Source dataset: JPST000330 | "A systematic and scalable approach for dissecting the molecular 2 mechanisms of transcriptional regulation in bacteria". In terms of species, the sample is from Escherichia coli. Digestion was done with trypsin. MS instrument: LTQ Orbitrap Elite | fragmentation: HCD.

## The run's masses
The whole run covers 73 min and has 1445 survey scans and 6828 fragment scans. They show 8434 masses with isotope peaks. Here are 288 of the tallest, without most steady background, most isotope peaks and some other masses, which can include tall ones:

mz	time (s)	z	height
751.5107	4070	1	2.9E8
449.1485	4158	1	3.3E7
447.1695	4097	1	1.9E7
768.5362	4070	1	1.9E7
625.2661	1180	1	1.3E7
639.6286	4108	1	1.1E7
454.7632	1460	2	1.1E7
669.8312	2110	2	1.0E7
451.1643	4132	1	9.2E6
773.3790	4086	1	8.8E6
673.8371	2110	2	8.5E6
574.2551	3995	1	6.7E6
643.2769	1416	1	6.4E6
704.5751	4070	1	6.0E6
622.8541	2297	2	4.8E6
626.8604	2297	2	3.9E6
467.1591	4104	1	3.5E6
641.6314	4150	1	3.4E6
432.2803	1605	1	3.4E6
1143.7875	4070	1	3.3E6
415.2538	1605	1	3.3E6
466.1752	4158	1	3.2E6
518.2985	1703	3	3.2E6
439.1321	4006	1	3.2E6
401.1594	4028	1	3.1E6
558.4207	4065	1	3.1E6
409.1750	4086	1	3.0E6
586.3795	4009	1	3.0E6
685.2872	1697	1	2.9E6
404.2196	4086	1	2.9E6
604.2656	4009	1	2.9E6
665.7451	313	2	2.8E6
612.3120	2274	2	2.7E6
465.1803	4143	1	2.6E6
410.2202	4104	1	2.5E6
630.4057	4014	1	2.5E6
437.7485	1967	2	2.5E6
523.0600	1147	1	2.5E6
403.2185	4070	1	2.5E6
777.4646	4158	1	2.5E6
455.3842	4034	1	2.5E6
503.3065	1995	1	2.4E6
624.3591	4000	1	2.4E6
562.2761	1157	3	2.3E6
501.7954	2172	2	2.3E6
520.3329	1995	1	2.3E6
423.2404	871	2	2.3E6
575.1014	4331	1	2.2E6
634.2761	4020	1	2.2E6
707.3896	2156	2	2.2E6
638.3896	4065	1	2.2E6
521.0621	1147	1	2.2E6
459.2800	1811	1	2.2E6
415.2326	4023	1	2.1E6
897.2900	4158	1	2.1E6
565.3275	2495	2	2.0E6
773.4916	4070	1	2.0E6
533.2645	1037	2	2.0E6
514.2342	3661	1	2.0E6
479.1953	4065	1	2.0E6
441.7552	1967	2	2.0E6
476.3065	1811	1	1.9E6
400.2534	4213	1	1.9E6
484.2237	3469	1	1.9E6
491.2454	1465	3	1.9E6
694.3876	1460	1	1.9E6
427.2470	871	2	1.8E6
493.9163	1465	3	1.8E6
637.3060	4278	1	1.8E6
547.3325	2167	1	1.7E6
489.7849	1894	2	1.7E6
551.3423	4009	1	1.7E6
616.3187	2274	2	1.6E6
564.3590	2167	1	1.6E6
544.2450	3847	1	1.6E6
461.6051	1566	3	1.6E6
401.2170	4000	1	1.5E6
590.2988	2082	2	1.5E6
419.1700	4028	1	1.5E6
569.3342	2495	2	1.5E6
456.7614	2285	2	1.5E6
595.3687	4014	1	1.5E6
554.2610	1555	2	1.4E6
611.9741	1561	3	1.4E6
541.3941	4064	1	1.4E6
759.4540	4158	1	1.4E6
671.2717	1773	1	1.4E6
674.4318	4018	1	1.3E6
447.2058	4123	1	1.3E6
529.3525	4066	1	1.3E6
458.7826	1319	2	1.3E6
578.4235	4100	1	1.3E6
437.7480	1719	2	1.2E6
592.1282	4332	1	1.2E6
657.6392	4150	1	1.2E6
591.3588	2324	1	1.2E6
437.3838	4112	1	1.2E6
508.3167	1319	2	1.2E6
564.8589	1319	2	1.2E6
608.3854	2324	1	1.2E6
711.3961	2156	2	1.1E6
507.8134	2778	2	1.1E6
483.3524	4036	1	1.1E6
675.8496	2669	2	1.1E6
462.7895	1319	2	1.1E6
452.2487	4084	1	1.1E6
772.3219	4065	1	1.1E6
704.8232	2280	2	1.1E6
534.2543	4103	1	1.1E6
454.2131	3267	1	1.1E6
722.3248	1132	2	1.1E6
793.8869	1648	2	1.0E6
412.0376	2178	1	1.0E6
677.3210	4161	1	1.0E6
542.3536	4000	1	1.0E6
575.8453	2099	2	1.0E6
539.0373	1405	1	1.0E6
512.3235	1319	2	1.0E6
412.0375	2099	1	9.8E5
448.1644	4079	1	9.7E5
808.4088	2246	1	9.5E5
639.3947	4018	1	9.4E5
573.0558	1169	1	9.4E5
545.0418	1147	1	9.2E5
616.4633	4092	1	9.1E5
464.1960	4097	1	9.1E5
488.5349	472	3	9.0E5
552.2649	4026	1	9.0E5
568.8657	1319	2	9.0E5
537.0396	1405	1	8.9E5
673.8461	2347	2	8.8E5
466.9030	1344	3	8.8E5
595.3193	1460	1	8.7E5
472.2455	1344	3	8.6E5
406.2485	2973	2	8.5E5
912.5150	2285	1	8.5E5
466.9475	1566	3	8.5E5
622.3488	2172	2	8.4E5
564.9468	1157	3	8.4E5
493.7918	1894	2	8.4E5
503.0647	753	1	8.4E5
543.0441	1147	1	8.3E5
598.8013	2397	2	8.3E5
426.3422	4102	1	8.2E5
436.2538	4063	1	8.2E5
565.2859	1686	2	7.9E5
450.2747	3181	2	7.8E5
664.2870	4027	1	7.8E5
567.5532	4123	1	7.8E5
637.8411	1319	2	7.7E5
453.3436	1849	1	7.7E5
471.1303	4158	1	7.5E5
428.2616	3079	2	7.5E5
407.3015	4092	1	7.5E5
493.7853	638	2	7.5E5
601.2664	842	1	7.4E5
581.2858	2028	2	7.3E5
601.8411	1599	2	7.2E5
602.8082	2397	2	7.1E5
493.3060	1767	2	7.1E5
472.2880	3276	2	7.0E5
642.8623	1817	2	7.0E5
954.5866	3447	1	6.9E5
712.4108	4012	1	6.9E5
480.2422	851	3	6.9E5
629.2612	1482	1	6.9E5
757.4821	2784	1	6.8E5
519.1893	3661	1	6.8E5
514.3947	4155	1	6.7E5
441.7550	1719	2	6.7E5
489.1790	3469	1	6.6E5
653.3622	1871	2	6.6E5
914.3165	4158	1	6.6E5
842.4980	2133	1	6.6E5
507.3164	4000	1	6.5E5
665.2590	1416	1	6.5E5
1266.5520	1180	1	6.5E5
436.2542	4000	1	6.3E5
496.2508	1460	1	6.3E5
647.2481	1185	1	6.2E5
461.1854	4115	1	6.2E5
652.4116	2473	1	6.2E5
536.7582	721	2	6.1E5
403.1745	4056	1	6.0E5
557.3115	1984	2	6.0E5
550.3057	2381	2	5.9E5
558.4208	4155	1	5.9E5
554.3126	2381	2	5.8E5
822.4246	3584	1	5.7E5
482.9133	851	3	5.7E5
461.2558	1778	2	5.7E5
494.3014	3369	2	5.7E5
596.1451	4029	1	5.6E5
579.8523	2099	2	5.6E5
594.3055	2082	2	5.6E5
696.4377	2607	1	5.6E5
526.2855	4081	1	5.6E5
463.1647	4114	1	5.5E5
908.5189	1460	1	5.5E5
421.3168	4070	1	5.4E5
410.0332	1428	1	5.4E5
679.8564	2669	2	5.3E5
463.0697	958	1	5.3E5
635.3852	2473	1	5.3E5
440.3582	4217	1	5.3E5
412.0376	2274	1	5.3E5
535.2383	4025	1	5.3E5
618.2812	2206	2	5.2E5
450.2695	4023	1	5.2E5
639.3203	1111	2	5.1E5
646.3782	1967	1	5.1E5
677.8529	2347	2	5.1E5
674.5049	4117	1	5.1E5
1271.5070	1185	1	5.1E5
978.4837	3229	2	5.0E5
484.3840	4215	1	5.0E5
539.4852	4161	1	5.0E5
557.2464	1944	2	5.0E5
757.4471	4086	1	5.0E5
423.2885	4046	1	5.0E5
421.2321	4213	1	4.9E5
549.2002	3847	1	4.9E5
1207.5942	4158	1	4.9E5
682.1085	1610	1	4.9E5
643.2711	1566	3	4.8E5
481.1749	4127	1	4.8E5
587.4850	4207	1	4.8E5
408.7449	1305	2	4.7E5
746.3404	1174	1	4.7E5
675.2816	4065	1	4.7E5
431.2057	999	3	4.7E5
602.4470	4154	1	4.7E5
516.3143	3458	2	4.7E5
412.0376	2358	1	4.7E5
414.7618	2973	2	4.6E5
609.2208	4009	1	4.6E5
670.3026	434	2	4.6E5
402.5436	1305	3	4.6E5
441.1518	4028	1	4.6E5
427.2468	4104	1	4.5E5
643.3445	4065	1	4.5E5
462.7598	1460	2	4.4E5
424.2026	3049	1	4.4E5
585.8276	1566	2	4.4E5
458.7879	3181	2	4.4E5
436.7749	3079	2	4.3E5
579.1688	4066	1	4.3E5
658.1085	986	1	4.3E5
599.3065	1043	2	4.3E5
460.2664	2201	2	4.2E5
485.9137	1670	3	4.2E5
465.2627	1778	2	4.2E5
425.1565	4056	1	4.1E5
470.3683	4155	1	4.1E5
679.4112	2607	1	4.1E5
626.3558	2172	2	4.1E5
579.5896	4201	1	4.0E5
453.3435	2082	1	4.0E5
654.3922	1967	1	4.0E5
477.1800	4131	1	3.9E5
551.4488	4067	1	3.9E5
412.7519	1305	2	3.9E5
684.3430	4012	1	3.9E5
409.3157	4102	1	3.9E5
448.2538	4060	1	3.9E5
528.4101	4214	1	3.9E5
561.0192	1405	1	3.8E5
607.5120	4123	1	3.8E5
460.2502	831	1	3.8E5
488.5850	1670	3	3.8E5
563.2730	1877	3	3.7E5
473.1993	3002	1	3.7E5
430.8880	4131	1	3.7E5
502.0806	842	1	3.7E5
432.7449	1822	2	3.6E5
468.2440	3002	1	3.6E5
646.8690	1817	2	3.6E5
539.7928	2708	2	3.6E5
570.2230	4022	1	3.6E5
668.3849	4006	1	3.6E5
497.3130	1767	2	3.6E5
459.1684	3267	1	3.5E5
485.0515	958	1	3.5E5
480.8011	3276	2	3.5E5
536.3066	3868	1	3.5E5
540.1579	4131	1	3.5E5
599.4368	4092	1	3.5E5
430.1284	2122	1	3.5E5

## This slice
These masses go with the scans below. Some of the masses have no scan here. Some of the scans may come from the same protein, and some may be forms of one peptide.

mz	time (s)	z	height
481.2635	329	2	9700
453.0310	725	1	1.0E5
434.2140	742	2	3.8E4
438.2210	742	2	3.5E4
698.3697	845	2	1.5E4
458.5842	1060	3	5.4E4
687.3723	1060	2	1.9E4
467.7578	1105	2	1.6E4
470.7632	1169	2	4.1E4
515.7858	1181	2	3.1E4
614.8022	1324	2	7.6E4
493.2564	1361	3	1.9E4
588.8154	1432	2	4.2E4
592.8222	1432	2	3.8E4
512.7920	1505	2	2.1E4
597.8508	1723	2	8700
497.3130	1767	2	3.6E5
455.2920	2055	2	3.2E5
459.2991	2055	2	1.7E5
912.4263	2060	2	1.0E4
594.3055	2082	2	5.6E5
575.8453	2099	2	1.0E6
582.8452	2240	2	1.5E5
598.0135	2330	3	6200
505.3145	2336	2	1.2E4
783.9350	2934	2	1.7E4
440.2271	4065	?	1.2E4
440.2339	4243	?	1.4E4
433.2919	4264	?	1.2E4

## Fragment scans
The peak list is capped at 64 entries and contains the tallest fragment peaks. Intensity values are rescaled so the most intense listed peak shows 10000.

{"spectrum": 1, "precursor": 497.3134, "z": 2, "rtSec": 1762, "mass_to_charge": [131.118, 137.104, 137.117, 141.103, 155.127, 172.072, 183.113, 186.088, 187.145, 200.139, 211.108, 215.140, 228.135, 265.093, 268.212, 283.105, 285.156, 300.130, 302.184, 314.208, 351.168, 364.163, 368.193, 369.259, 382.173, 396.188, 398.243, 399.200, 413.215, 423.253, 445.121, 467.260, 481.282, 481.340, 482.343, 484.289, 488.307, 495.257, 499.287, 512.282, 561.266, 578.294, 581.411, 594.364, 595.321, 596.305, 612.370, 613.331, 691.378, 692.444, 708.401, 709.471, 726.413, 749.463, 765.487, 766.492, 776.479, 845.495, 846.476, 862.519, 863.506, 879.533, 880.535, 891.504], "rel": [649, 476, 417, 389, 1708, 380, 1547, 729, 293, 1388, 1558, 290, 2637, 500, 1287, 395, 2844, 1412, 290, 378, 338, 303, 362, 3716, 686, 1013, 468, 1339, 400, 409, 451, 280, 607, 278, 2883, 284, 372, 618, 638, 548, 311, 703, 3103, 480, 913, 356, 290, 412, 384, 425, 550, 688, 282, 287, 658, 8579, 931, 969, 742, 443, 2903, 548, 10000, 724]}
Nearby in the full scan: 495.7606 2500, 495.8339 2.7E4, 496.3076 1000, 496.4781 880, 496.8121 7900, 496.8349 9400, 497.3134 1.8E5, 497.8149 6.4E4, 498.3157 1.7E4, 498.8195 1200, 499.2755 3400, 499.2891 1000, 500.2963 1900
Marked peaks: 137.12 -> y1-H2O, 155.13 -> y1, 172.07 -> internal NG, 186.09 -> internal GQ, 187.15 -> internal IT-CO, 200.14 -> a2, 211.11 -> b2-NH3, 215.14 -> internal IT, 228.14 -> b2, 268.21 -> y2, 285.16 -> b3, 300.13 -> internal NGQ, 314.21 -> internal VIT, 369.26 -> y3, 396.19 -> b4-NH3, 398.24 -> internal GQVI, 399.20 -> internal NGQV, 413.22 -> b4, 482.34 -> y4, 484.29 -> a5, 488.31 -> precursor-H2O^2, 495.26 -> b5-NH3, 512.28 -> b5, 581.41 -> y5, 692.44 -> y6-NH3, 708.40 -> b7-H2O, 709.47 -> y6, 726.41 -> b7, 749.46 -> y7-NH3, 766.49 -> y7, 862.52 -> y8-H2O, 863.51 -> y8-NH3, 880.54 -> y8
Candidate: INGQVITIK[Label:13C(6)15N(2)]
Posterior probability: 99%
From: Large ribosomal subunit protein uL6 (rplF, P0AG57)

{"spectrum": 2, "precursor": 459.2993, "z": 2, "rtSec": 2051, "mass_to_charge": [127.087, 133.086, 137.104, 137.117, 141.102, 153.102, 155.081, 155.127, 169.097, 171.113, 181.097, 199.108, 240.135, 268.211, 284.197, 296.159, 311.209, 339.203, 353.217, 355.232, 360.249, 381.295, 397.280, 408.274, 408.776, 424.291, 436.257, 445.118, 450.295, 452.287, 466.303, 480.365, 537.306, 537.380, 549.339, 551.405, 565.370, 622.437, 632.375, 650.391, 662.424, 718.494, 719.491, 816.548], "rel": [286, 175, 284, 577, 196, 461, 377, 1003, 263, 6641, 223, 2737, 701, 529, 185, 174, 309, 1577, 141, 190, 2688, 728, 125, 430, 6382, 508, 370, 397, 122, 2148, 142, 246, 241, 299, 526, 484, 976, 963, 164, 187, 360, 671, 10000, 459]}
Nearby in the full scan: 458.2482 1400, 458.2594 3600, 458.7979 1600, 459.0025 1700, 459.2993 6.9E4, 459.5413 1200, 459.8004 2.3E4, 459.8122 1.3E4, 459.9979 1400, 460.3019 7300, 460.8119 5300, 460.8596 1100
Marked peaks: 137.12 -> y1-H2O, 141.10 -> internal PA-CO, 155.13 -> y1, 169.10 -> internal PA, 171.11 -> a2, 181.10 -> b2-H2O, 199.11 -> b2, 240.14 -> internal PAA, 268.21 -> y2, 284.20 -> internal AVL, 296.16 -> b3, 339.20 -> internal PAAV, 355.23 -> internal AAVL, 360.25 -> y7^2, 381.30 -> y3, 397.28 -> internal AVLL, 408.78 -> y8^2, 436.26 -> internal PPAAV, 450.30 -> precursor-H2O^2, 452.29 -> internal PAAVL, 480.37 -> y4, 537.31 -> b6, 549.34 -> internal PPAAVL, 551.41 -> y5, 565.37 -> internal PAAVLL, 622.44 -> y6, 632.38 -> b7-H2O, 650.39 -> b7, 719.49 -> y7, 816.55 -> y8
Candidate: TPPAAVLLK[Label:13C(6)15N(2)]
Posterior probability: 99%
From: Large ribosomal subunit protein uL11 (rplK, P0A7J9)

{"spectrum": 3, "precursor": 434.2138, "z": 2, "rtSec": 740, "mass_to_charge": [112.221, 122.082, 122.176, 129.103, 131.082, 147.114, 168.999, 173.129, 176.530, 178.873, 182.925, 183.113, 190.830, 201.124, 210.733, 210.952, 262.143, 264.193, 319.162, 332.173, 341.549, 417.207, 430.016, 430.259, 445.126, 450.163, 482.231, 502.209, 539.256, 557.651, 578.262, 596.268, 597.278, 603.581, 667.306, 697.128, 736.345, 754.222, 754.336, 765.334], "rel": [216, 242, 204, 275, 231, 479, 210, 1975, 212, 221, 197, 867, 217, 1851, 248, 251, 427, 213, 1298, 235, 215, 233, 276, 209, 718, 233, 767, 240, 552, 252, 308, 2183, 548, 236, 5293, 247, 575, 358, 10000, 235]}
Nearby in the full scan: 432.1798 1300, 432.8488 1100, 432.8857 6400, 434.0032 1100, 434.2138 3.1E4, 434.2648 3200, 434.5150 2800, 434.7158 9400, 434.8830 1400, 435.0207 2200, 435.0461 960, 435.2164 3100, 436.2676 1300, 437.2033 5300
Marked peaks: 129.10 -> y1-H2O, 147.11 -> y1, 173.13 -> a2, 183.11 -> b2-H2O, 201.12 -> b2, 262.14 -> y2, 319.16 -> y3, 482.23 -> y4, 539.26 -> y5, 578.26 -> y6-H2O, 596.27 -> y6, 597.28 -> y6+i, 667.31 -> y7, 736.35 -> y8-H2O, 754.34 -> y8
Candidate: ISAGGYGDK
Posterior probability: 99%
From: Transcriptional regulatory protein RcsB (rcsB, P69409)

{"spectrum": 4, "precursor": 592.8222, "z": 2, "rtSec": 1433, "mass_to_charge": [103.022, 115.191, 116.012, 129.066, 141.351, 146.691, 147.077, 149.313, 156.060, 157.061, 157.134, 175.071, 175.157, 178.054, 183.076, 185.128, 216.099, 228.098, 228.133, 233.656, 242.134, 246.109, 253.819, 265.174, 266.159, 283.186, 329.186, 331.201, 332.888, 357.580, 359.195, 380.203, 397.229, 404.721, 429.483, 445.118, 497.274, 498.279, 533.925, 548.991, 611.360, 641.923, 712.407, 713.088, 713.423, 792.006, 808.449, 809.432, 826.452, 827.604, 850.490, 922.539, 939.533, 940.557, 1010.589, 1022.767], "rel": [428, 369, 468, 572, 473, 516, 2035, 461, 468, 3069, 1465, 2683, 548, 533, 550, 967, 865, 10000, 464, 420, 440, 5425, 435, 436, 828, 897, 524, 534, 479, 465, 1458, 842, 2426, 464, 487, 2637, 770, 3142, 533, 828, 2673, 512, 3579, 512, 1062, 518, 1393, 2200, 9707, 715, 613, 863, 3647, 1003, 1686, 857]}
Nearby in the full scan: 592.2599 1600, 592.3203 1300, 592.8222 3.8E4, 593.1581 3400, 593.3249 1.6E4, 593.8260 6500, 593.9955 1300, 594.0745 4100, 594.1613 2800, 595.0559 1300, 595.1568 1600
Marked peaks: 147.08 -> a2, 157.06 -> b2-H2O, 157.13 -> internal AL-CO, 175.07 -> b2, 185.13 -> internal AL, 216.10 -> internal NT, 228.10 -> b3-H2O, 228.13 -> internal LN, 246.11 -> b3, 265.17 -> y2-H2O, 266.16 -> y2-NH3, 283.19 -> y2, 329.19 -> internal LNT, 331.20 -> a4, 359.20 -> b4, 380.20 -> y3-NH3, 397.23 -> y3, 404.72 -> y7-H2O^2, 497.27 -> y9-NH3^2, 498.28 -> y4, 611.36 -> y5, 712.41 -> y6, 808.45 -> y7-H2O, 809.43 -> y7-NH3, 826.45 -> y7, 939.53 -> y8, 1010.59 -> y9
Candidate: SSALNTLTNQK[Label:13C(6)15N(2)]
Posterior probability: 99%
From: Probable GTP-binding protein EngB (engB, Q8X8H0)

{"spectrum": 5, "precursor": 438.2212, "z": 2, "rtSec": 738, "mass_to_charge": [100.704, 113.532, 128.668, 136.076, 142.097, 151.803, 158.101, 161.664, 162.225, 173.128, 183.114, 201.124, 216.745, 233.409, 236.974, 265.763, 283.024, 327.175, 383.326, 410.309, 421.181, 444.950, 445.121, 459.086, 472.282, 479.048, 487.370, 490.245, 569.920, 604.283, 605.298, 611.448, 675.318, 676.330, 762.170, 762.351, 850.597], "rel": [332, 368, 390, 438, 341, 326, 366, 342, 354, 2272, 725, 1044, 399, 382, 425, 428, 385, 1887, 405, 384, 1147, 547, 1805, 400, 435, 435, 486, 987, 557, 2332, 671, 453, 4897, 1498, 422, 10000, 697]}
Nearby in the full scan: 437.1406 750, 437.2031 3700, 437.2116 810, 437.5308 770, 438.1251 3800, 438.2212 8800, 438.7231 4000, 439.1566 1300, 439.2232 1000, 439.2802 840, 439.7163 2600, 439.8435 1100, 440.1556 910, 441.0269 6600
Compared with scan 3, this peptide measures about 8.01 Da heavier. Shared peaks include that scan's b2. Shifted by that mass: scan 3's y3 to 327.18, y4 to 490.25, y6 to 604.28, y7 to 675.32, y8 to 762.35.
Marked peaks: 136.08 -> imm Y, 173.13 -> a2, 183.11 -> b2-H2O, 201.12 -> b2, 327.18 -> y3, 490.25 -> y4, 604.28 -> y6, 675.32 -> y7, 676.33 -> y7+i, 762.35 -> y8
Candidate: ISAGGYGDK[Label:13C(6)15N(2)]
Posterior probability: 99%
From: Transcriptional regulatory protein RcsB (rcsB, P69409)

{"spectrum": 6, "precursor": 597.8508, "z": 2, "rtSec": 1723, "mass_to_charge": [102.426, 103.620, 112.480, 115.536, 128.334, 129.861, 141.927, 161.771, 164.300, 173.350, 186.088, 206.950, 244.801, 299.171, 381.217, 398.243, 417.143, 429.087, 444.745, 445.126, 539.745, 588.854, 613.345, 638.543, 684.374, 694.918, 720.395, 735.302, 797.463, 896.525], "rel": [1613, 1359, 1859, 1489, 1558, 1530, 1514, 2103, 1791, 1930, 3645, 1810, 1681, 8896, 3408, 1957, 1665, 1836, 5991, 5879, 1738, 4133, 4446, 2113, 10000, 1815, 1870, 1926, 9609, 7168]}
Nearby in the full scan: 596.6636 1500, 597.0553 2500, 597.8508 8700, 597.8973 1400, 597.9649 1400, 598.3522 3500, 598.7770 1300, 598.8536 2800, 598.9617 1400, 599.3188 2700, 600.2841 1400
Marked peaks: 186.09 -> b2, 299.17 -> b3, 381.22 -> b4-NH3, 398.24 -> b4, 588.85 -> precursor-H2O^2, 613.35 -> y7, 684.37 -> y8, 797.46 -> b9, 896.53 -> y10
Candidate: QGIVLATGGGSVK[Label:13C(6)15N(2)]
Posterior probability: 99%
From: Shikimate kinase 1 (aroK, P0A6D9)

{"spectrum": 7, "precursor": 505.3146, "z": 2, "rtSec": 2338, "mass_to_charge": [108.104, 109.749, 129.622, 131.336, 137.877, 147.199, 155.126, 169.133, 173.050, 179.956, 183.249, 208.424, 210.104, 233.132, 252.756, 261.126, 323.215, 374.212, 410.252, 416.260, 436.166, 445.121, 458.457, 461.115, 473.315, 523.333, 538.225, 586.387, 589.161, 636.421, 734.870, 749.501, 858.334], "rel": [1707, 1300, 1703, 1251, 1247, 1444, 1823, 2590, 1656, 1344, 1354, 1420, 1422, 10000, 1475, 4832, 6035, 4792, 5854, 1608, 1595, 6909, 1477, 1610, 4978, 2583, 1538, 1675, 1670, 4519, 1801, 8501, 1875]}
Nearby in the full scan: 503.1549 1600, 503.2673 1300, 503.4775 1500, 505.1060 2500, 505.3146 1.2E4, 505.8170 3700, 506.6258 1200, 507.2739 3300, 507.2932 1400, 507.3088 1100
Marked peaks: 155.13 -> y1, 233.13 -> a2, 261.13 -> b2, 323.22 -> y3, 374.21 -> b3, 410.25 -> y4, 473.32 -> precursor-CH4SO^2, 523.33 -> y5, 636.42 -> y6, 749.50 -> y7
Candidate: M[Oxidation]LILISPAK[Label:13C(6)15N(2)]
Posterior probability: 99%
From: UPF0246 protein YaaA (yaaA, Q8XA76)

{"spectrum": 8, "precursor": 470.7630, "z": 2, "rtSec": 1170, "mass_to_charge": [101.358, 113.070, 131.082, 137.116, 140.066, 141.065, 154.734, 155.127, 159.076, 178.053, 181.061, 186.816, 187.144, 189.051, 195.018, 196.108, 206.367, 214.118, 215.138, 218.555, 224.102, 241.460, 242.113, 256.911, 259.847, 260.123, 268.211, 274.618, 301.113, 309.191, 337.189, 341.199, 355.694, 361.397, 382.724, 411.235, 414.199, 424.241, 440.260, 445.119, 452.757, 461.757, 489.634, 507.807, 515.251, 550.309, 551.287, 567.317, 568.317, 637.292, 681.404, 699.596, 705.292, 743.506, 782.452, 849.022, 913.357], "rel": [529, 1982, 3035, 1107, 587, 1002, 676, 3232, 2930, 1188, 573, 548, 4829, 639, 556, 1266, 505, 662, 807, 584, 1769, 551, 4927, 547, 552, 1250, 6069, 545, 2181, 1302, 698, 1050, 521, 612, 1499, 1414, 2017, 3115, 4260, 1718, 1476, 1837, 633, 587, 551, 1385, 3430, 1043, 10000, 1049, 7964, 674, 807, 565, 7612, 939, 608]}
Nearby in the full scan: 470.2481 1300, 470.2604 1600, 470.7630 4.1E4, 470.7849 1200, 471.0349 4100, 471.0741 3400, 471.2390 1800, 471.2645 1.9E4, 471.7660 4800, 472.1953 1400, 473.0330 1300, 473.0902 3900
Marked peaks: 131.08 -> a2, 137.12 -> y1-H2O, 141.07 -> b2-H2O, 155.13 -> y1, 159.08 -> b2, 187.14 -> internal TL-CO, 215.14 -> internal TL, 242.11 -> b3-H2O, 260.12 -> b3, 268.21 -> y2, 301.11 -> internal QGD, 341.20 -> y6^2, 382.72 -> y7-H2O^2, 414.20 -> internal LQGD, 440.26 -> y4, 461.76 -> precursor-H2O^2, 550.31 -> y5-H2O, 551.29 -> y5-NH3, 568.32 -> y5, 681.40 -> y6, 782.45 -> y7
Candidate: GTTLQGDLK[Label:13C(6)15N(2)]
Posterior probability: 99%
From: Superoxide dismutase [Mn] (sodA, P66828)

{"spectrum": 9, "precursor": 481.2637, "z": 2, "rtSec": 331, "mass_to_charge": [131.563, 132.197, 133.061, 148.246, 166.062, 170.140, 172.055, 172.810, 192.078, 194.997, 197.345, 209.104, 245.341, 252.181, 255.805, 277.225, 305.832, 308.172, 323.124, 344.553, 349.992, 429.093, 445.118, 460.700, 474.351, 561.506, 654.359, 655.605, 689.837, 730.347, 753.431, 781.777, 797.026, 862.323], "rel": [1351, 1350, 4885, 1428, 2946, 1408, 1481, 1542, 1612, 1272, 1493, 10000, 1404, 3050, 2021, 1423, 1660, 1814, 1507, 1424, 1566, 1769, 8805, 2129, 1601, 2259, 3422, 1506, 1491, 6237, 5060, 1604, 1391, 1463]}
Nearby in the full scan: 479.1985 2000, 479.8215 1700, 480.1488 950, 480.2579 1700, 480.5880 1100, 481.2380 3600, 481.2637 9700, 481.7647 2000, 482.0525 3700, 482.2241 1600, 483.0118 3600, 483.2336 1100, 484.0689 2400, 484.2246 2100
Marked peaks: 209.10 -> b2, 252.18 -> y2, 308.17 -> b3, 654.36 -> y6, 753.43 -> y7
Candidate: AHVTAETPK[Label:13C(6)15N(2)]
Posterior probability: 70%
Other candidates: something unlisted (confidence 30%)
From: Toxin-antitoxin biofilm protein TabA (tabA, P0AF96), if the peptide is right

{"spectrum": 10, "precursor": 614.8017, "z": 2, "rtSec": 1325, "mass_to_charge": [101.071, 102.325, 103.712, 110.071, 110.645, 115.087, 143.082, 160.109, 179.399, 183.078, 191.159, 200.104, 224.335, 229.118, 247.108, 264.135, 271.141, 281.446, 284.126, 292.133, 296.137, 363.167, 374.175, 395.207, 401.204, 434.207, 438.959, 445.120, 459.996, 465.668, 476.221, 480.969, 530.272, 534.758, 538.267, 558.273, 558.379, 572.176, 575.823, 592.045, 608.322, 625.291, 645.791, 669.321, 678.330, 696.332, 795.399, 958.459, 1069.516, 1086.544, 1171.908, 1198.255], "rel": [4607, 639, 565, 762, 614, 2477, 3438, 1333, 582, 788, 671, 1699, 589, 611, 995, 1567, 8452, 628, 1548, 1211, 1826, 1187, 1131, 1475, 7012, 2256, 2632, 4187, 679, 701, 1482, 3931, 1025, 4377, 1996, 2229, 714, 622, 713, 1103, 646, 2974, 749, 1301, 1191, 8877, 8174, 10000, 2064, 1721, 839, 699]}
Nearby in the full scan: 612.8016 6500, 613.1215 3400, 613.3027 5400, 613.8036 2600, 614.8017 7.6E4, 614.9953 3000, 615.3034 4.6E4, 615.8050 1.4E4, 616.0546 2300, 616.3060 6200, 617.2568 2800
Marked peaks: 101.07 -> imm Q, 110.07 -> imm H, 115.09 -> a2, 143.08 -> b2, 200.10 -> internal AQ, 229.12 -> y2-H2O, 264.14 -> internal QY-CO, 271.14 -> b3, 284.13 -> internal PGE, 292.13 -> internal QY, 296.14 -> internal ASH, 363.17 -> internal AQY, 395.21 -> internal VASH, 401.20 -> y4, 434.21 -> b4, 534.76 -> y10-H2O^2, 538.27 -> y5, 625.29 -> y6, 678.33 -> y7-H2O, 696.33 -> y7, 795.40 -> y8, 958.46 -> y9, 1069.52 -> y10-NH3, 1086.54 -> y10
Candidate: AAQYVASHPGEV
Posterior probability: 99%
From: Alkyl hydroperoxide reductase C (ahpC, P0AE10)

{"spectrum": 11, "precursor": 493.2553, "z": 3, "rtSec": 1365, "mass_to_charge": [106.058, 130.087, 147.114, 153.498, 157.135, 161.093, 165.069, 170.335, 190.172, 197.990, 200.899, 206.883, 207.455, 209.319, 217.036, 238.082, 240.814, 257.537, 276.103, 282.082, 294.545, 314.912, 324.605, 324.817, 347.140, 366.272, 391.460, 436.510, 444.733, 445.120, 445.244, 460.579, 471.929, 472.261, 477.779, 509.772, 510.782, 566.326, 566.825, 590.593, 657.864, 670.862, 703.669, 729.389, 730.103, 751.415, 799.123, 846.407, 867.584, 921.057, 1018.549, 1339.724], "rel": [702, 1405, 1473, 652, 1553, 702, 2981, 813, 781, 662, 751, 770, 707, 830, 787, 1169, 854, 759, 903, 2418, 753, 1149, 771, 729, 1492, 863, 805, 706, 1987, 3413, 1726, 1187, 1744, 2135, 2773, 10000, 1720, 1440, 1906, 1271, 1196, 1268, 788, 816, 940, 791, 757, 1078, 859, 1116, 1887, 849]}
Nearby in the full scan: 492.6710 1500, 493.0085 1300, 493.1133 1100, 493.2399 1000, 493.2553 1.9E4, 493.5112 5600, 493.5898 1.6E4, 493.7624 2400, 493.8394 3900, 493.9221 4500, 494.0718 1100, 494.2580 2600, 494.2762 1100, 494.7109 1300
Marked peaks: 130.09 -> y1-NH3, 147.11 -> y1, 276.10 -> b2, 347.14 -> b3, 471.93 -> precursor-CH4SO^3, 472.26 -> precursor-CH4SO^3+i, 477.78 -> y9-CH4SO^2, 509.77 -> y9^2, 566.33 -> y10^2, 566.83 -> y10^2+i, 1018.55 -> y9
Candidate: M[Oxidation]QAIPM[Oxidation]TLRGAEK
Posterior probability: 90%
From: Transcription elongation factor GreA (greA, P0A6W7)

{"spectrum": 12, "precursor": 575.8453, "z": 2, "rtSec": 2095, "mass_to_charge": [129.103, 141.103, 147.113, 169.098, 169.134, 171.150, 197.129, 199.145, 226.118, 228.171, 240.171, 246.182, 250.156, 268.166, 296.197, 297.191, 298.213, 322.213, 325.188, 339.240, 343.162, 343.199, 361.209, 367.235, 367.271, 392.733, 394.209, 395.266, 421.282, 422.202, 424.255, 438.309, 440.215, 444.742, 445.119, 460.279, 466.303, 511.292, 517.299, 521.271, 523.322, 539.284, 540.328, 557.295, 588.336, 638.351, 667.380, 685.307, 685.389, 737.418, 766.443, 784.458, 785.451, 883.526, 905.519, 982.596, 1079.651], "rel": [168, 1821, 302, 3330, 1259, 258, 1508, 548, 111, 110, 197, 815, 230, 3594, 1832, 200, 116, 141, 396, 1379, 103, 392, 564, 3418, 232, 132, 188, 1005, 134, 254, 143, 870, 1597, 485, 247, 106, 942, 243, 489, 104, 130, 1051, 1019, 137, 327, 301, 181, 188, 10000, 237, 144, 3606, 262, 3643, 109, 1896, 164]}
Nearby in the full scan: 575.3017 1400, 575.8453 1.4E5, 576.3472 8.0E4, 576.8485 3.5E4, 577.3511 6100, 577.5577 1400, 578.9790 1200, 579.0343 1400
Marked peaks: 129.10 -> y1-H2O, 141.10 -> a2, 147.11 -> y1, 169.10 -> b2, 169.13 -> internal PV-CO, 171.15 -> internal VV-CO, 197.13 -> internal PV, 199.15 -> internal VV, 226.12 -> internal PAG, 228.17 -> y2-H2O, 240.17 -> a3, 246.18 -> y2, 250.16 -> b3-H2O, 268.17 -> b3, 296.20 -> internal PVV, 298.21 -> internal VVV, 325.19 -> internal VPAG, 339.24 -> a4, 343.16 -> internal AGVD, 343.20 -> y7^2, 361.21 -> y3, 367.24 -> b4, 392.73 -> y8^2, 395.27 -> internal PVVV, 438.31 -> a5, 440.22 -> internal PAGVD, 460.28 -> y4, 466.30 -> b5, 517.30 -> y5, 539.28 -> internal PAGVDV, 540.33 -> y11^2, 588.34 -> y6, 667.38 -> y7-H2O, 685.39 -> y7, 766.44 -> y8-H2O, 784.46 -> y8, 785.45 -> y8+i, 883.53 -> y9, 905.52 -> b10, 982.60 -> y10, 1079.65 -> y11
Candidate: APVVVPAGVDVK
Posterior probability: 99%
From: Large ribosomal subunit protein uL6 (rplF, P0AG57)

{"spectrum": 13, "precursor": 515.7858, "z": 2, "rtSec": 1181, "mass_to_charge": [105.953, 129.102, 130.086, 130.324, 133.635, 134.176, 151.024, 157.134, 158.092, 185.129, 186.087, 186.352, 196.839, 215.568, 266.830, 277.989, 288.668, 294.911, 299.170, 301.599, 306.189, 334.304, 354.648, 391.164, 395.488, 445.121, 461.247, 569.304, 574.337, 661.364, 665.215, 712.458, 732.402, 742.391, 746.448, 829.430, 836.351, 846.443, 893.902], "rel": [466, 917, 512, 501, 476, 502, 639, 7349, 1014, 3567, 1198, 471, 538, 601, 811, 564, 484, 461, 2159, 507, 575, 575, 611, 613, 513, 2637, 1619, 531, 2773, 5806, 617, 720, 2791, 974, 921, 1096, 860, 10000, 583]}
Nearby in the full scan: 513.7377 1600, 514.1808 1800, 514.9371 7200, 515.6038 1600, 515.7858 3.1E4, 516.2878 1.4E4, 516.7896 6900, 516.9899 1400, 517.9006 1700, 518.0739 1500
Marked peaks: 157.13 -> a2, 158.09 -> internal NA-CO, 185.13 -> b2, 186.09 -> internal NA, 299.17 -> b3, 461.25 -> y4, 574.34 -> y5, 661.36 -> y6, 732.40 -> y7, 846.44 -> y8
Candidate: AINASLQRSA
Posterior probability: 99%
From: Orotidine 5'-phosphate decarboxylase (pyrF, P58640)

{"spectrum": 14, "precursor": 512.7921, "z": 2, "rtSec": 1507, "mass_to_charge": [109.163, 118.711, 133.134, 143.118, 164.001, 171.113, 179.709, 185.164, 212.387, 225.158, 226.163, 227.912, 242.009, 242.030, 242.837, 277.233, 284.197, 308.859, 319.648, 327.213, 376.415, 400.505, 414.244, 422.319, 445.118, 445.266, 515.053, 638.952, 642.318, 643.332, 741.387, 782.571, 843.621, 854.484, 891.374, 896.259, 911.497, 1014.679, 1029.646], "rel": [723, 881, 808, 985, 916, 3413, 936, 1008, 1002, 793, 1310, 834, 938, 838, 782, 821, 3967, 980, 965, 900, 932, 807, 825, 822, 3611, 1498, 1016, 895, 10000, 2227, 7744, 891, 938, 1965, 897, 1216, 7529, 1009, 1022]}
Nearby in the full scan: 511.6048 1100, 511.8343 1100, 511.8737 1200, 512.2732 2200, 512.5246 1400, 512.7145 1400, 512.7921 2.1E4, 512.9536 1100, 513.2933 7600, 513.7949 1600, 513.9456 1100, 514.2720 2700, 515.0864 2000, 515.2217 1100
Marked peaks: 143.12 -> a2, 171.11 -> b2, 226.16 -> y2, 284.20 -> b3, 327.21 -> y3, 642.32 -> y6, 643.33 -> y6+i, 741.39 -> y7, 854.48 -> y8, 911.50 -> y9
Candidate: IGLVGEETAK[Label:13C(6)15N(2)]
Posterior probability: 99%
From: Biopolymer transport protein ExbD (exbD, P0ABV4)

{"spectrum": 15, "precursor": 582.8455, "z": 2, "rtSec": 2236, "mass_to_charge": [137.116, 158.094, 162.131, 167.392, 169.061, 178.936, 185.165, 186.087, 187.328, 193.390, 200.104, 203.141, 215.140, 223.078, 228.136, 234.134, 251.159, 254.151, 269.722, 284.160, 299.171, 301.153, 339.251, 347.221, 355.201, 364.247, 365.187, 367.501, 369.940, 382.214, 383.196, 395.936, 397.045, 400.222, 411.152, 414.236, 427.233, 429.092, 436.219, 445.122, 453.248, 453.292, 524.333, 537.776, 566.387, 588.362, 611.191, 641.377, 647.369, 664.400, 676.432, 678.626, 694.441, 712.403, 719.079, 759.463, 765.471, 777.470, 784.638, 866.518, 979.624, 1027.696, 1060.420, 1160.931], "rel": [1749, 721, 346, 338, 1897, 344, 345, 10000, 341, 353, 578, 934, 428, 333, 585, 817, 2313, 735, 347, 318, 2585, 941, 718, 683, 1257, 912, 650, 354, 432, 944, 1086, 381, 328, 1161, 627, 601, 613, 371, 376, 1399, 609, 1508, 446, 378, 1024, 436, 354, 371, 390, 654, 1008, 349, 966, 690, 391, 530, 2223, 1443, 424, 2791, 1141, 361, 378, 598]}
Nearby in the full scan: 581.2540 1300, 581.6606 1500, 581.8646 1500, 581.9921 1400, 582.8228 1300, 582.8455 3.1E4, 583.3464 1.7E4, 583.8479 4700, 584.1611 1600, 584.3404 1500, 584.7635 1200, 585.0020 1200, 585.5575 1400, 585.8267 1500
Marked peaks: 158.09 -> a2, 169.06 -> b2-NH3, 186.09 -> b2, 200.10 -> internal AQ, 203.14 -> y2, 215.14 -> internal LT, 228.14 -> internal NL, 251.16 -> internal NK[Label:13C(6)15N(2)], 299.17 -> b3, 301.15 -> internal TAQ, 339.25 -> y3, 364.25 -> internal INK[Label:13C(6)15N(2)], 382.21 -> b4-H2O, 383.20 -> b4-NH3, 400.22 -> b4, 414.24 -> internal LTAQ, 427.23 -> internal AQIN, 453.25 -> b5-H2O, 453.29 -> y4, 566.39 -> y5, 694.44 -> y6, 712.40 -> b7, 765.47 -> y7, 866.52 -> y8, 979.62 -> y9
Candidate: ANLTAQINK[Label:13C(6)15N(2)]LA
Posterior probability: 99%
From: Small ribosomal subunit protein bS20 (rpsT, P0A7U9)

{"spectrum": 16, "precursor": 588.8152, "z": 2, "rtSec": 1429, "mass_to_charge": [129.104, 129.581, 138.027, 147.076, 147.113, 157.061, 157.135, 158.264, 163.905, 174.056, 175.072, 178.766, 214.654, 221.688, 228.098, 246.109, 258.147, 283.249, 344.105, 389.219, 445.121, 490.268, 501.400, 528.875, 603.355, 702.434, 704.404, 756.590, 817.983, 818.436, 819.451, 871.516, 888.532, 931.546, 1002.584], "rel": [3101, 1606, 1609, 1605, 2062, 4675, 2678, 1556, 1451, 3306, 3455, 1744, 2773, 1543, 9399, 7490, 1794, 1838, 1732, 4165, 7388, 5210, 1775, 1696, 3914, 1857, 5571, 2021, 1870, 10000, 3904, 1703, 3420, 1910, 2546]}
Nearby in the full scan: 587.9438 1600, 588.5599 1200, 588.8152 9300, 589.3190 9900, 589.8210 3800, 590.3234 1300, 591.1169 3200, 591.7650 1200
Against scan 4, the neutral mass is about 8.01 Da lighter. The peaks in common include that scan's b2 and b3. Moved by the same mass: that scan's y3 to 389.22, y4 to 490.27, y5 to 603.36, y6 to 704.40, y7 to 818.44.
Marked peaks: 129.10 -> y1-H2O, 147.08 -> a2, 147.11 -> y1, 157.06 -> b2-H2O, 175.07 -> b2, 228.10 -> b3-H2O, 246.11 -> b3, 258.15 -> y2-NH3, 389.22 -> y3, 490.27 -> y4, 603.36 -> y5, 704.40 -> y6, 818.44 -> y7, 819.45 -> y7+i, 931.55 -> y8, 1002.58 -> y9
Candidate: SSALNTLTNQK
Posterior probability: 99%
From: Probable GTP-binding protein EngB (engB, Q8X8H0)

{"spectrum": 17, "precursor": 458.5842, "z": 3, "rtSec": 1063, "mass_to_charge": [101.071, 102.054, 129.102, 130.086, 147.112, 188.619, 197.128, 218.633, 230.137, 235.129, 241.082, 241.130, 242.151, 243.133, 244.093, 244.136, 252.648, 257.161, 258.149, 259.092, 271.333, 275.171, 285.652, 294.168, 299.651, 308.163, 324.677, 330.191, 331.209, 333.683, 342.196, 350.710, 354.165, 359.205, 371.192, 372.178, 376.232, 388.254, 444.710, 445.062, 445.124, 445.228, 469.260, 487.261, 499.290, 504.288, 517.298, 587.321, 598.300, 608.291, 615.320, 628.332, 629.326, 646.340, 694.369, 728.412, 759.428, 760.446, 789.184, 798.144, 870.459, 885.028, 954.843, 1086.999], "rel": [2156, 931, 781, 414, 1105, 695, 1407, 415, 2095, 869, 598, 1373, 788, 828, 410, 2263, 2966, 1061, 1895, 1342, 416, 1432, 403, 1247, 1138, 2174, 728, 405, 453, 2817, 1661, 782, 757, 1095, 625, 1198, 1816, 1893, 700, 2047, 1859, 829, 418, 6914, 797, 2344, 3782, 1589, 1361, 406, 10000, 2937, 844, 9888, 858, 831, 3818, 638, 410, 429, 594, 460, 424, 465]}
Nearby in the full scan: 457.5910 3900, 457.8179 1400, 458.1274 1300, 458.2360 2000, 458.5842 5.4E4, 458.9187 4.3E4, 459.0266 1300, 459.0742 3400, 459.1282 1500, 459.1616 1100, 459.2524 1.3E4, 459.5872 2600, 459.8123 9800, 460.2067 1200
Marked peaks: 101.07 -> imm Q, 102.05 -> imm E, 129.10 -> y1-H2O, 130.09 -> y1-NH3, 147.11 -> y1, 235.13 -> b4-H2O^2, 241.08 -> internal EE-H2O, 241.13 -> b2-NH3, 242.15 -> internal QI, 243.13 -> internal IE, 244.14 -> b4^2, 257.16 -> y2-H2O, 259.09 -> internal EE, 275.17 -> y2, 299.65 -> b5-NH3^2, 308.16 -> b5^2, 331.21 -> a3, 354.17 -> internal IEE-H2O, 359.21 -> b3, 371.19 -> internal QIE, 372.18 -> internal IEE, 388.25 -> y3, 487.26 -> b4, 499.29 -> y4-H2O, 517.30 -> y4, 587.32 -> a5, 598.30 -> b5-NH3, 615.32 -> b5, 628.33 -> y5-H2O, 629.33 -> y5-H2O+i, 646.34 -> y5, 728.41 -> b6, 759.43 -> y6, 870.46 -> y7-NH3
Candidate: TRTQQIEELQK
Posterior probability: 99%
From: Isocitrate lyase (aceA, P0A9G6)

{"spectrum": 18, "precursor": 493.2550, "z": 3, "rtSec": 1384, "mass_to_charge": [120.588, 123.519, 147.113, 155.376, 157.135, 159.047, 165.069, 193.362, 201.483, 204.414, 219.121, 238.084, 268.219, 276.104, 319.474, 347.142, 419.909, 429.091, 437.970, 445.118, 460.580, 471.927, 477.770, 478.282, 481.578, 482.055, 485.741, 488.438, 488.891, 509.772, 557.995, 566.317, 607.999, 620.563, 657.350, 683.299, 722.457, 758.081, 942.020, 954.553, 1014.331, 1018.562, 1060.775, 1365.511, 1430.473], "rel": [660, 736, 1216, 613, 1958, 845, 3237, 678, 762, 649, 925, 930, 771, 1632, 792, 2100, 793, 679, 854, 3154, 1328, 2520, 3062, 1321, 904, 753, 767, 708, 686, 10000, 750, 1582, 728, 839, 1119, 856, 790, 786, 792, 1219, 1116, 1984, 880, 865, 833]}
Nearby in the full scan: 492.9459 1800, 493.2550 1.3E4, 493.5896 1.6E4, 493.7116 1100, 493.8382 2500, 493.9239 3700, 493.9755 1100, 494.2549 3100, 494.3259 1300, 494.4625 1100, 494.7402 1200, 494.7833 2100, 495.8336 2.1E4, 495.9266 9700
The same precursor as scan 11 and at about the same time. Shared peaks include scan 11's b2, b3, y1, y9, y9^2 and y10^2.
Marked peaks: 147.11 -> y1, 276.10 -> b2, 347.14 -> b3, 471.93 -> precursor-CH4SO^3, 477.77 -> y9-CH4SO^2, 509.77 -> y9^2, 566.32 -> y10^2, 657.35 -> y12-NH3^2, 954.55 -> y9-CH4SO, 1018.56 -> y9
Candidate: M[Oxidation]QAIPM[Oxidation]TLRGAEK
Posterior probability: 90%
From: Transcription elongation factor GreA (greA, P0A6W7)

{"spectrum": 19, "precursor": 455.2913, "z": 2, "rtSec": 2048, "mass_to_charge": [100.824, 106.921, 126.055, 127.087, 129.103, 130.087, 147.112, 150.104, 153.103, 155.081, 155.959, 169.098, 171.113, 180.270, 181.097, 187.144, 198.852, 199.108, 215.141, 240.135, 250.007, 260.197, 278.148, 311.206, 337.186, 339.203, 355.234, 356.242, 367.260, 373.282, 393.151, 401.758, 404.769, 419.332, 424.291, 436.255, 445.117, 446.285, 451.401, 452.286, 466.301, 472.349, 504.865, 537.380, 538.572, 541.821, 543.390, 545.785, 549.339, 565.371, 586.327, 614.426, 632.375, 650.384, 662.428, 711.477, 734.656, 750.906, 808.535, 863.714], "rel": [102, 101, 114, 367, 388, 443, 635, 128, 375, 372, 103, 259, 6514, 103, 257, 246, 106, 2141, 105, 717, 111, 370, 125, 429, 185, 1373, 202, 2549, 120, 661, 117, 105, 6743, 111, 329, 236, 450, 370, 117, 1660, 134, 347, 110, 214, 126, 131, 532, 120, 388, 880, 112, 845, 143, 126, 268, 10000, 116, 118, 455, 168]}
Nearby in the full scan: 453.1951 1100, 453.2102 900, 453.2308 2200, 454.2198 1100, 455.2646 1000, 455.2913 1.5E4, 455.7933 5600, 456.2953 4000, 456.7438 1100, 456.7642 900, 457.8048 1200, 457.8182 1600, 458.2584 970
Relative to scan 2, this peptide measures about 8.02 Da lighter. The peaks in common include that scan's b2 and b7. Shifted by that mass: that scan's y1 to 147.11, y2 to 260.20, y3 to 373.28, y4 to 472.35, y5 to 543.39.
Marked peaks: 129.10 -> y1-H2O, 130.09 -> y1-NH3, 147.11 -> y1, 169.10 -> internal PA, 171.11 -> a2, 181.10 -> b2-H2O, 199.11 -> b2, 240.14 -> internal PAA, 260.20 -> y2, 278.15 -> b3-H2O, 337.19 -> internal PPAA, 339.20 -> internal PAAV, 355.23 -> internal AAVL, 356.24 -> y7^2, 373.28 -> y3, 404.77 -> y8^2, 436.26 -> internal PPAAV, 446.29 -> precursor-H2O^2, 452.29 -> internal PAAVL, 472.35 -> y4, 543.39 -> y5, 549.34 -> internal PPAAVL, 565.37 -> internal PAAVLL, 614.43 -> y6, 632.38 -> b7-H2O, 650.38 -> b7, 711.48 -> y7, 808.54 -> y8
Candidate: TPPAAVLLK
Posterior probability: 99%
From: Large ribosomal subunit protein uL11 (rplK, P0A7J9)

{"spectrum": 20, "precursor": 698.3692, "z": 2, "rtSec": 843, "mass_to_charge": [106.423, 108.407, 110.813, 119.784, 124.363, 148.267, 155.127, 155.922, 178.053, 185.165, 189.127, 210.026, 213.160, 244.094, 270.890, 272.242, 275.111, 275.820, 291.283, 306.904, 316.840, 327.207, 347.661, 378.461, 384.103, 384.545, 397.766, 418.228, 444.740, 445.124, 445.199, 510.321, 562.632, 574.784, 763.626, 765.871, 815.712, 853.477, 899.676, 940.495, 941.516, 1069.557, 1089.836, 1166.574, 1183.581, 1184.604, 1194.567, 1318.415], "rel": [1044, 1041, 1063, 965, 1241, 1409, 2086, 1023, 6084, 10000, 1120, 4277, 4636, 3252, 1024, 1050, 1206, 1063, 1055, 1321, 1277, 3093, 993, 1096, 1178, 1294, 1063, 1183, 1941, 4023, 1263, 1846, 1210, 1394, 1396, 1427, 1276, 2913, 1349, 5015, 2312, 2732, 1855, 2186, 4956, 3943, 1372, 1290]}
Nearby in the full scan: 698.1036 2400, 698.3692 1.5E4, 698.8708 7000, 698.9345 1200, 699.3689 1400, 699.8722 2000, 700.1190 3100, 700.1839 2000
Marked peaks: 155.13 -> y1, 185.17 -> a2, 213.16 -> b2, 327.21 -> b3, 418.23 -> y8-H2O^2, 510.32 -> y5, 853.48 -> y8, 940.50 -> y9, 1069.56 -> y10, 1166.57 -> y11-NH3, 1183.58 -> y11, 1184.60 -> y11+i
Candidate: VINESTNQNAAVK[Label:13C(6)15N(2)]
Posterior probability: 99%
From: Protein translocase subunit SecF (secF, P0AG95)

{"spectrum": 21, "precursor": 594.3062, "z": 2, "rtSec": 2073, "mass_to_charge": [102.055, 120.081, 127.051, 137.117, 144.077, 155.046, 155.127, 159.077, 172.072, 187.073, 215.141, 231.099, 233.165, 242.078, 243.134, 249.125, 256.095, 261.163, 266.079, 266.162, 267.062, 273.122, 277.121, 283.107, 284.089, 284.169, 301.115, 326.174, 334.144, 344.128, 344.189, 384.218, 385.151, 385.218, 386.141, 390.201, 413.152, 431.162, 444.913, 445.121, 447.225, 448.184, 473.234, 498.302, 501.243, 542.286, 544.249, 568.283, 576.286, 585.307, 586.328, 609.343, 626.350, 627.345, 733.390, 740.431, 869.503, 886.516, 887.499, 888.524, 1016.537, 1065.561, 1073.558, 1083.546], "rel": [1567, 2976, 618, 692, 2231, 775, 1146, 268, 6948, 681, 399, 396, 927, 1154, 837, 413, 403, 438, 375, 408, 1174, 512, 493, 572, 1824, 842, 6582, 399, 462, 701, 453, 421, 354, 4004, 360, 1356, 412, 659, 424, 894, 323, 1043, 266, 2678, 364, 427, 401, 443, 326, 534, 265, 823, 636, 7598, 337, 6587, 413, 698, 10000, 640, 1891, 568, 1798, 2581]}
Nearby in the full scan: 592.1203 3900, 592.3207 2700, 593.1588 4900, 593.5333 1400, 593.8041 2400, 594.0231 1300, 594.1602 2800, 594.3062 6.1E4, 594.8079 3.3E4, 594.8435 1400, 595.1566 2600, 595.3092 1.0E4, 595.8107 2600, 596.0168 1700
Marked peaks: 102.06 -> imm E, 120.08 -> imm F, 137.12 -> y1-H2O, 144.08 -> a2, 155.05 -> b2-NH3, 155.13 -> y1, 159.08 -> internal GE-CO, 172.07 -> b2, 187.07 -> internal GE, 215.14 -> internal IT, 231.10 -> internal TE, 233.17 -> internal FI-CO, 243.13 -> internal IE, 249.13 -> internal EF-CO, 261.16 -> internal FI, 266.16 -> y2-H2O, 273.12 -> a3, 277.12 -> internal EF, 283.11 -> b3-H2O, 284.09 -> b3-NH3, 284.17 -> y2, 301.12 -> b3, 334.14 -> internal GEF, 385.22 -> y3, 390.20 -> internal EFI, 431.16 -> b4-NH3, 447.23 -> internal GEFI, 448.18 -> b4, 498.30 -> y4, 585.31 -> precursor-H2O^2, 627.35 -> y5, 740.43 -> y6, 887.50 -> y7, 1016.54 -> y8, 1073.56 -> y9
Candidate: NGEFIEITEK[Label:13C(6)15N(2)]
Posterior probability: 99%
From: Alkyl hydroperoxide reductase C (ahpC, P0AE10)

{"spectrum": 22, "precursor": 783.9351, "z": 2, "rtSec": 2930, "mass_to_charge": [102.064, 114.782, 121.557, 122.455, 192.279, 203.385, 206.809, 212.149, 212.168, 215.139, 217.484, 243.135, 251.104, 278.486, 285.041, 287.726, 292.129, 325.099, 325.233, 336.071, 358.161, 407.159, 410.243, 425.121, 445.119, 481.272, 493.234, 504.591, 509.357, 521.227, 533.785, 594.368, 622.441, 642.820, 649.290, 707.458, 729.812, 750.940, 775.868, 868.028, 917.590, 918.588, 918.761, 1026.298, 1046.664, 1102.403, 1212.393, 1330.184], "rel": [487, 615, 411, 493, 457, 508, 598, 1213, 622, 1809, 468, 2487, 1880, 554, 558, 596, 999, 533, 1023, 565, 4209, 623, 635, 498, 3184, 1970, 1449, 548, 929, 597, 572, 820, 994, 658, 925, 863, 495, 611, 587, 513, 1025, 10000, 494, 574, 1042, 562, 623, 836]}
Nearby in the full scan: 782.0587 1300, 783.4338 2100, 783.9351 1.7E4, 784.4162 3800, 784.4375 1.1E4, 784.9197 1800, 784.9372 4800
Marked peaks: 212.15 -> y2, 215.14 -> a2, 243.14 -> b2, 292.13 -> internal YQ, 325.23 -> y3, 358.16 -> b3, 407.16 -> internal DYQ, 410.24 -> internal PQAL, 481.27 -> internal PQALA, 493.23 -> a4, 509.36 -> y5, 521.23 -> b4, 594.37 -> internal PQALAI, 622.44 -> y6, 649.29 -> b5, 918.59 -> y9
Candidate: IEDYQPQALAILGK[Label:13C(6)15N(2)]
Posterior probability: 99%
From: G/U mismatch-specific DNA glycosylase (mug, P0A9H1)

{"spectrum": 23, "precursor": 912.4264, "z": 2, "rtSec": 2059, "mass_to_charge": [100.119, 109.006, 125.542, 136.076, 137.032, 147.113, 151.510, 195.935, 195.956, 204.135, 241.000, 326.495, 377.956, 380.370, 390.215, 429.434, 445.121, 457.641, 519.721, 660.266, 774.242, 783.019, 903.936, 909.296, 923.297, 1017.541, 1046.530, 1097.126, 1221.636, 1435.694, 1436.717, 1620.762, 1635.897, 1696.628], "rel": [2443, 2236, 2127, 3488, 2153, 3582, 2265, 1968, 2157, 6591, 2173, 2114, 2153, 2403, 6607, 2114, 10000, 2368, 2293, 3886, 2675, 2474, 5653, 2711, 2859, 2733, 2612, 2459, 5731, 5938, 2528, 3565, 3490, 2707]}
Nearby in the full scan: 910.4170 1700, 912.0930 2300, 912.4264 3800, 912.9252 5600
Marked peaks: 136.08 -> imm Y, 147.11 -> y1, 204.14 -> y2, 390.22 -> y3, 660.27 -> b6, 903.94 -> precursor-NH3^2, 1017.54 -> y9, 1221.64 -> y11, 1620.76 -> b14
Candidate: [Gln->pyro-Glu]-QAYEQGFSQRGAQWGK
Posterior probability: 90%
From: G/U mismatch-specific DNA glycosylase (mug, P0A9H1)

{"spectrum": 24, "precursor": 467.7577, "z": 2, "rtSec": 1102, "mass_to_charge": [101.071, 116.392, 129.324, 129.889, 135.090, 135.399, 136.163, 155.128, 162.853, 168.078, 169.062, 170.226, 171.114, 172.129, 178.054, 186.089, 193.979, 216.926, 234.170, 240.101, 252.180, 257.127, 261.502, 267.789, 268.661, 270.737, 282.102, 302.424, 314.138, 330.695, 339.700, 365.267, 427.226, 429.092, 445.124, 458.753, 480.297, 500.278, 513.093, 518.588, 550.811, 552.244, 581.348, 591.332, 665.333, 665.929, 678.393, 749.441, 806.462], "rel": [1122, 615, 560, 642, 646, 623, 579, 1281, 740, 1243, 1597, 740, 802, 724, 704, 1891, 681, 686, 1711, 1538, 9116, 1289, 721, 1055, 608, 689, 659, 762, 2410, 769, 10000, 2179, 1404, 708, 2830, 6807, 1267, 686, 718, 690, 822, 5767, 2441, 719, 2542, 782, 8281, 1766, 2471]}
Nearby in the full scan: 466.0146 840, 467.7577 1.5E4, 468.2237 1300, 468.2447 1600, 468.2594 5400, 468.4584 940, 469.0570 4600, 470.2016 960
Marked peaks: 101.07 -> a1, 155.13 -> y1, 168.08 -> b2-H2O, 169.06 -> b2-NH3, 186.09 -> b2, 234.17 -> y2-H2O, 240.10 -> b3-NH3, 252.18 -> y2, 257.13 -> b3, 314.14 -> internal PTD, 330.70 -> y6-H2O^2, 339.70 -> y6^2, 365.27 -> y3, 427.23 -> internal PTDL, 458.75 -> precursor-H2O^2, 480.30 -> y4, 552.24 -> b6-H2O, 581.35 -> y5, 665.33 -> b7-H2O, 678.39 -> y6, 749.44 -> y7, 806.46 -> y8
Candidate: QGAPTDLPK[Label:13C(6)15N(2)]
Posterior probability: 99%
From: Transcriptional regulatory protein RcsB (rcsB, P69409)

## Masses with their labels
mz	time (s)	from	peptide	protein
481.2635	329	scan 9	AHVTAETPK[Label:13C(6)15N(2)] (uncertain)	tabA, if the peptide is right
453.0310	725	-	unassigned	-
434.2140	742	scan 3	ISAGGYGDK	rcsB
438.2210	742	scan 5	ISAGGYGDK[Label:13C(6)15N(2)]	rcsB
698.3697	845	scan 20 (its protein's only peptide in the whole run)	VINESTNQNAAVK[Label:13C(6)15N(2)]	secF (rests on one peptide)
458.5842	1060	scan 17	TRTQQIEELQK	aceA
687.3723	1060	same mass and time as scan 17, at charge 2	TRTQQIEELQK	aceA
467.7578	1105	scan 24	QGAPTDLPK[Label:13C(6)15N(2)]	rcsB
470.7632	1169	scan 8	GTTLQGDLK[Label:13C(6)15N(2)]	sodA
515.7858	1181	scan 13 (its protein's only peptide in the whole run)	AINASLQRSA	pyrF (rests on one peptide)
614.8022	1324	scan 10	AAQYVASHPGEV	ahpC
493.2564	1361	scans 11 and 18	M[Oxidation]QAIPM[Oxidation]TLRGAEK	greA
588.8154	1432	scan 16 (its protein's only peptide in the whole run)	SSALNTLTNQK	engB (rests on one peptide)
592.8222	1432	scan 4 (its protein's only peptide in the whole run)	SSALNTLTNQK[Label:13C(6)15N(2)]	engB (rests on one peptide)
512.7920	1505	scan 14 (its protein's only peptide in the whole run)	IGLVGEETAK[Label:13C(6)15N(2)]	exbD (rests on one peptide)
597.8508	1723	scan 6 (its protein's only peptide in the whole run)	QGIVLATGGGSVK[Label:13C(6)15N(2)]	aroK (rests on one peptide)
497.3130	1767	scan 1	INGQVITIK[Label:13C(6)15N(2)]	rplF
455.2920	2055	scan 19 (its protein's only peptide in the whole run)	TPPAAVLLK	rplK (rests on one peptide)
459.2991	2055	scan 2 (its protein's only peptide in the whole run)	TPPAAVLLK[Label:13C(6)15N(2)]	rplK (rests on one peptide)
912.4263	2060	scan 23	[Gln->pyro-Glu]-QAYEQGFSQRGAQWGK	mug
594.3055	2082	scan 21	NGEFIEITEK[Label:13C(6)15N(2)]	ahpC
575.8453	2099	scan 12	APVVVPAGVDVK	rplF
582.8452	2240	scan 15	ANLTAQINK[Label:13C(6)15N(2)]LA	rpsT
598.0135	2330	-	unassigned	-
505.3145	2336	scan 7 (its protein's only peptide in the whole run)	M[Oxidation]LILISPAK[Label:13C(6)15N(2)]	yaaA (rests on one peptide)
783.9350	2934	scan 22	IEDYQPQALAILGK[Label:13C(6)15N(2)]	mug
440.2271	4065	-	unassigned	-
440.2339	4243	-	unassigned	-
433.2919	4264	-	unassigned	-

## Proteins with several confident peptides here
- Scans 1 and 12: 2 peptides of Large ribosomal subunit protein uL6 (rplF, P0AG57). These scans cover residues 7-27 of its 177 residues.
- Scans 3, 5 and 24: 2 peptides of Transcriptional regulatory protein RcsB (rcsB, P69409). These scans cover residues 110-118 and 141-149 of its 216 residues.
- Scans 10 and 21: 2 peptides of Alkyl hydroperoxide reductase C (ahpC, P0AE10). These scans cover residues 18-27 and 154-165 of its 187 residues.
- Scans 22 and 23: 2 peptides of G/U mismatch-specific DNA glycosylase (mug, P0A9H1). These scans cover residues 96-125 of its 168 residues.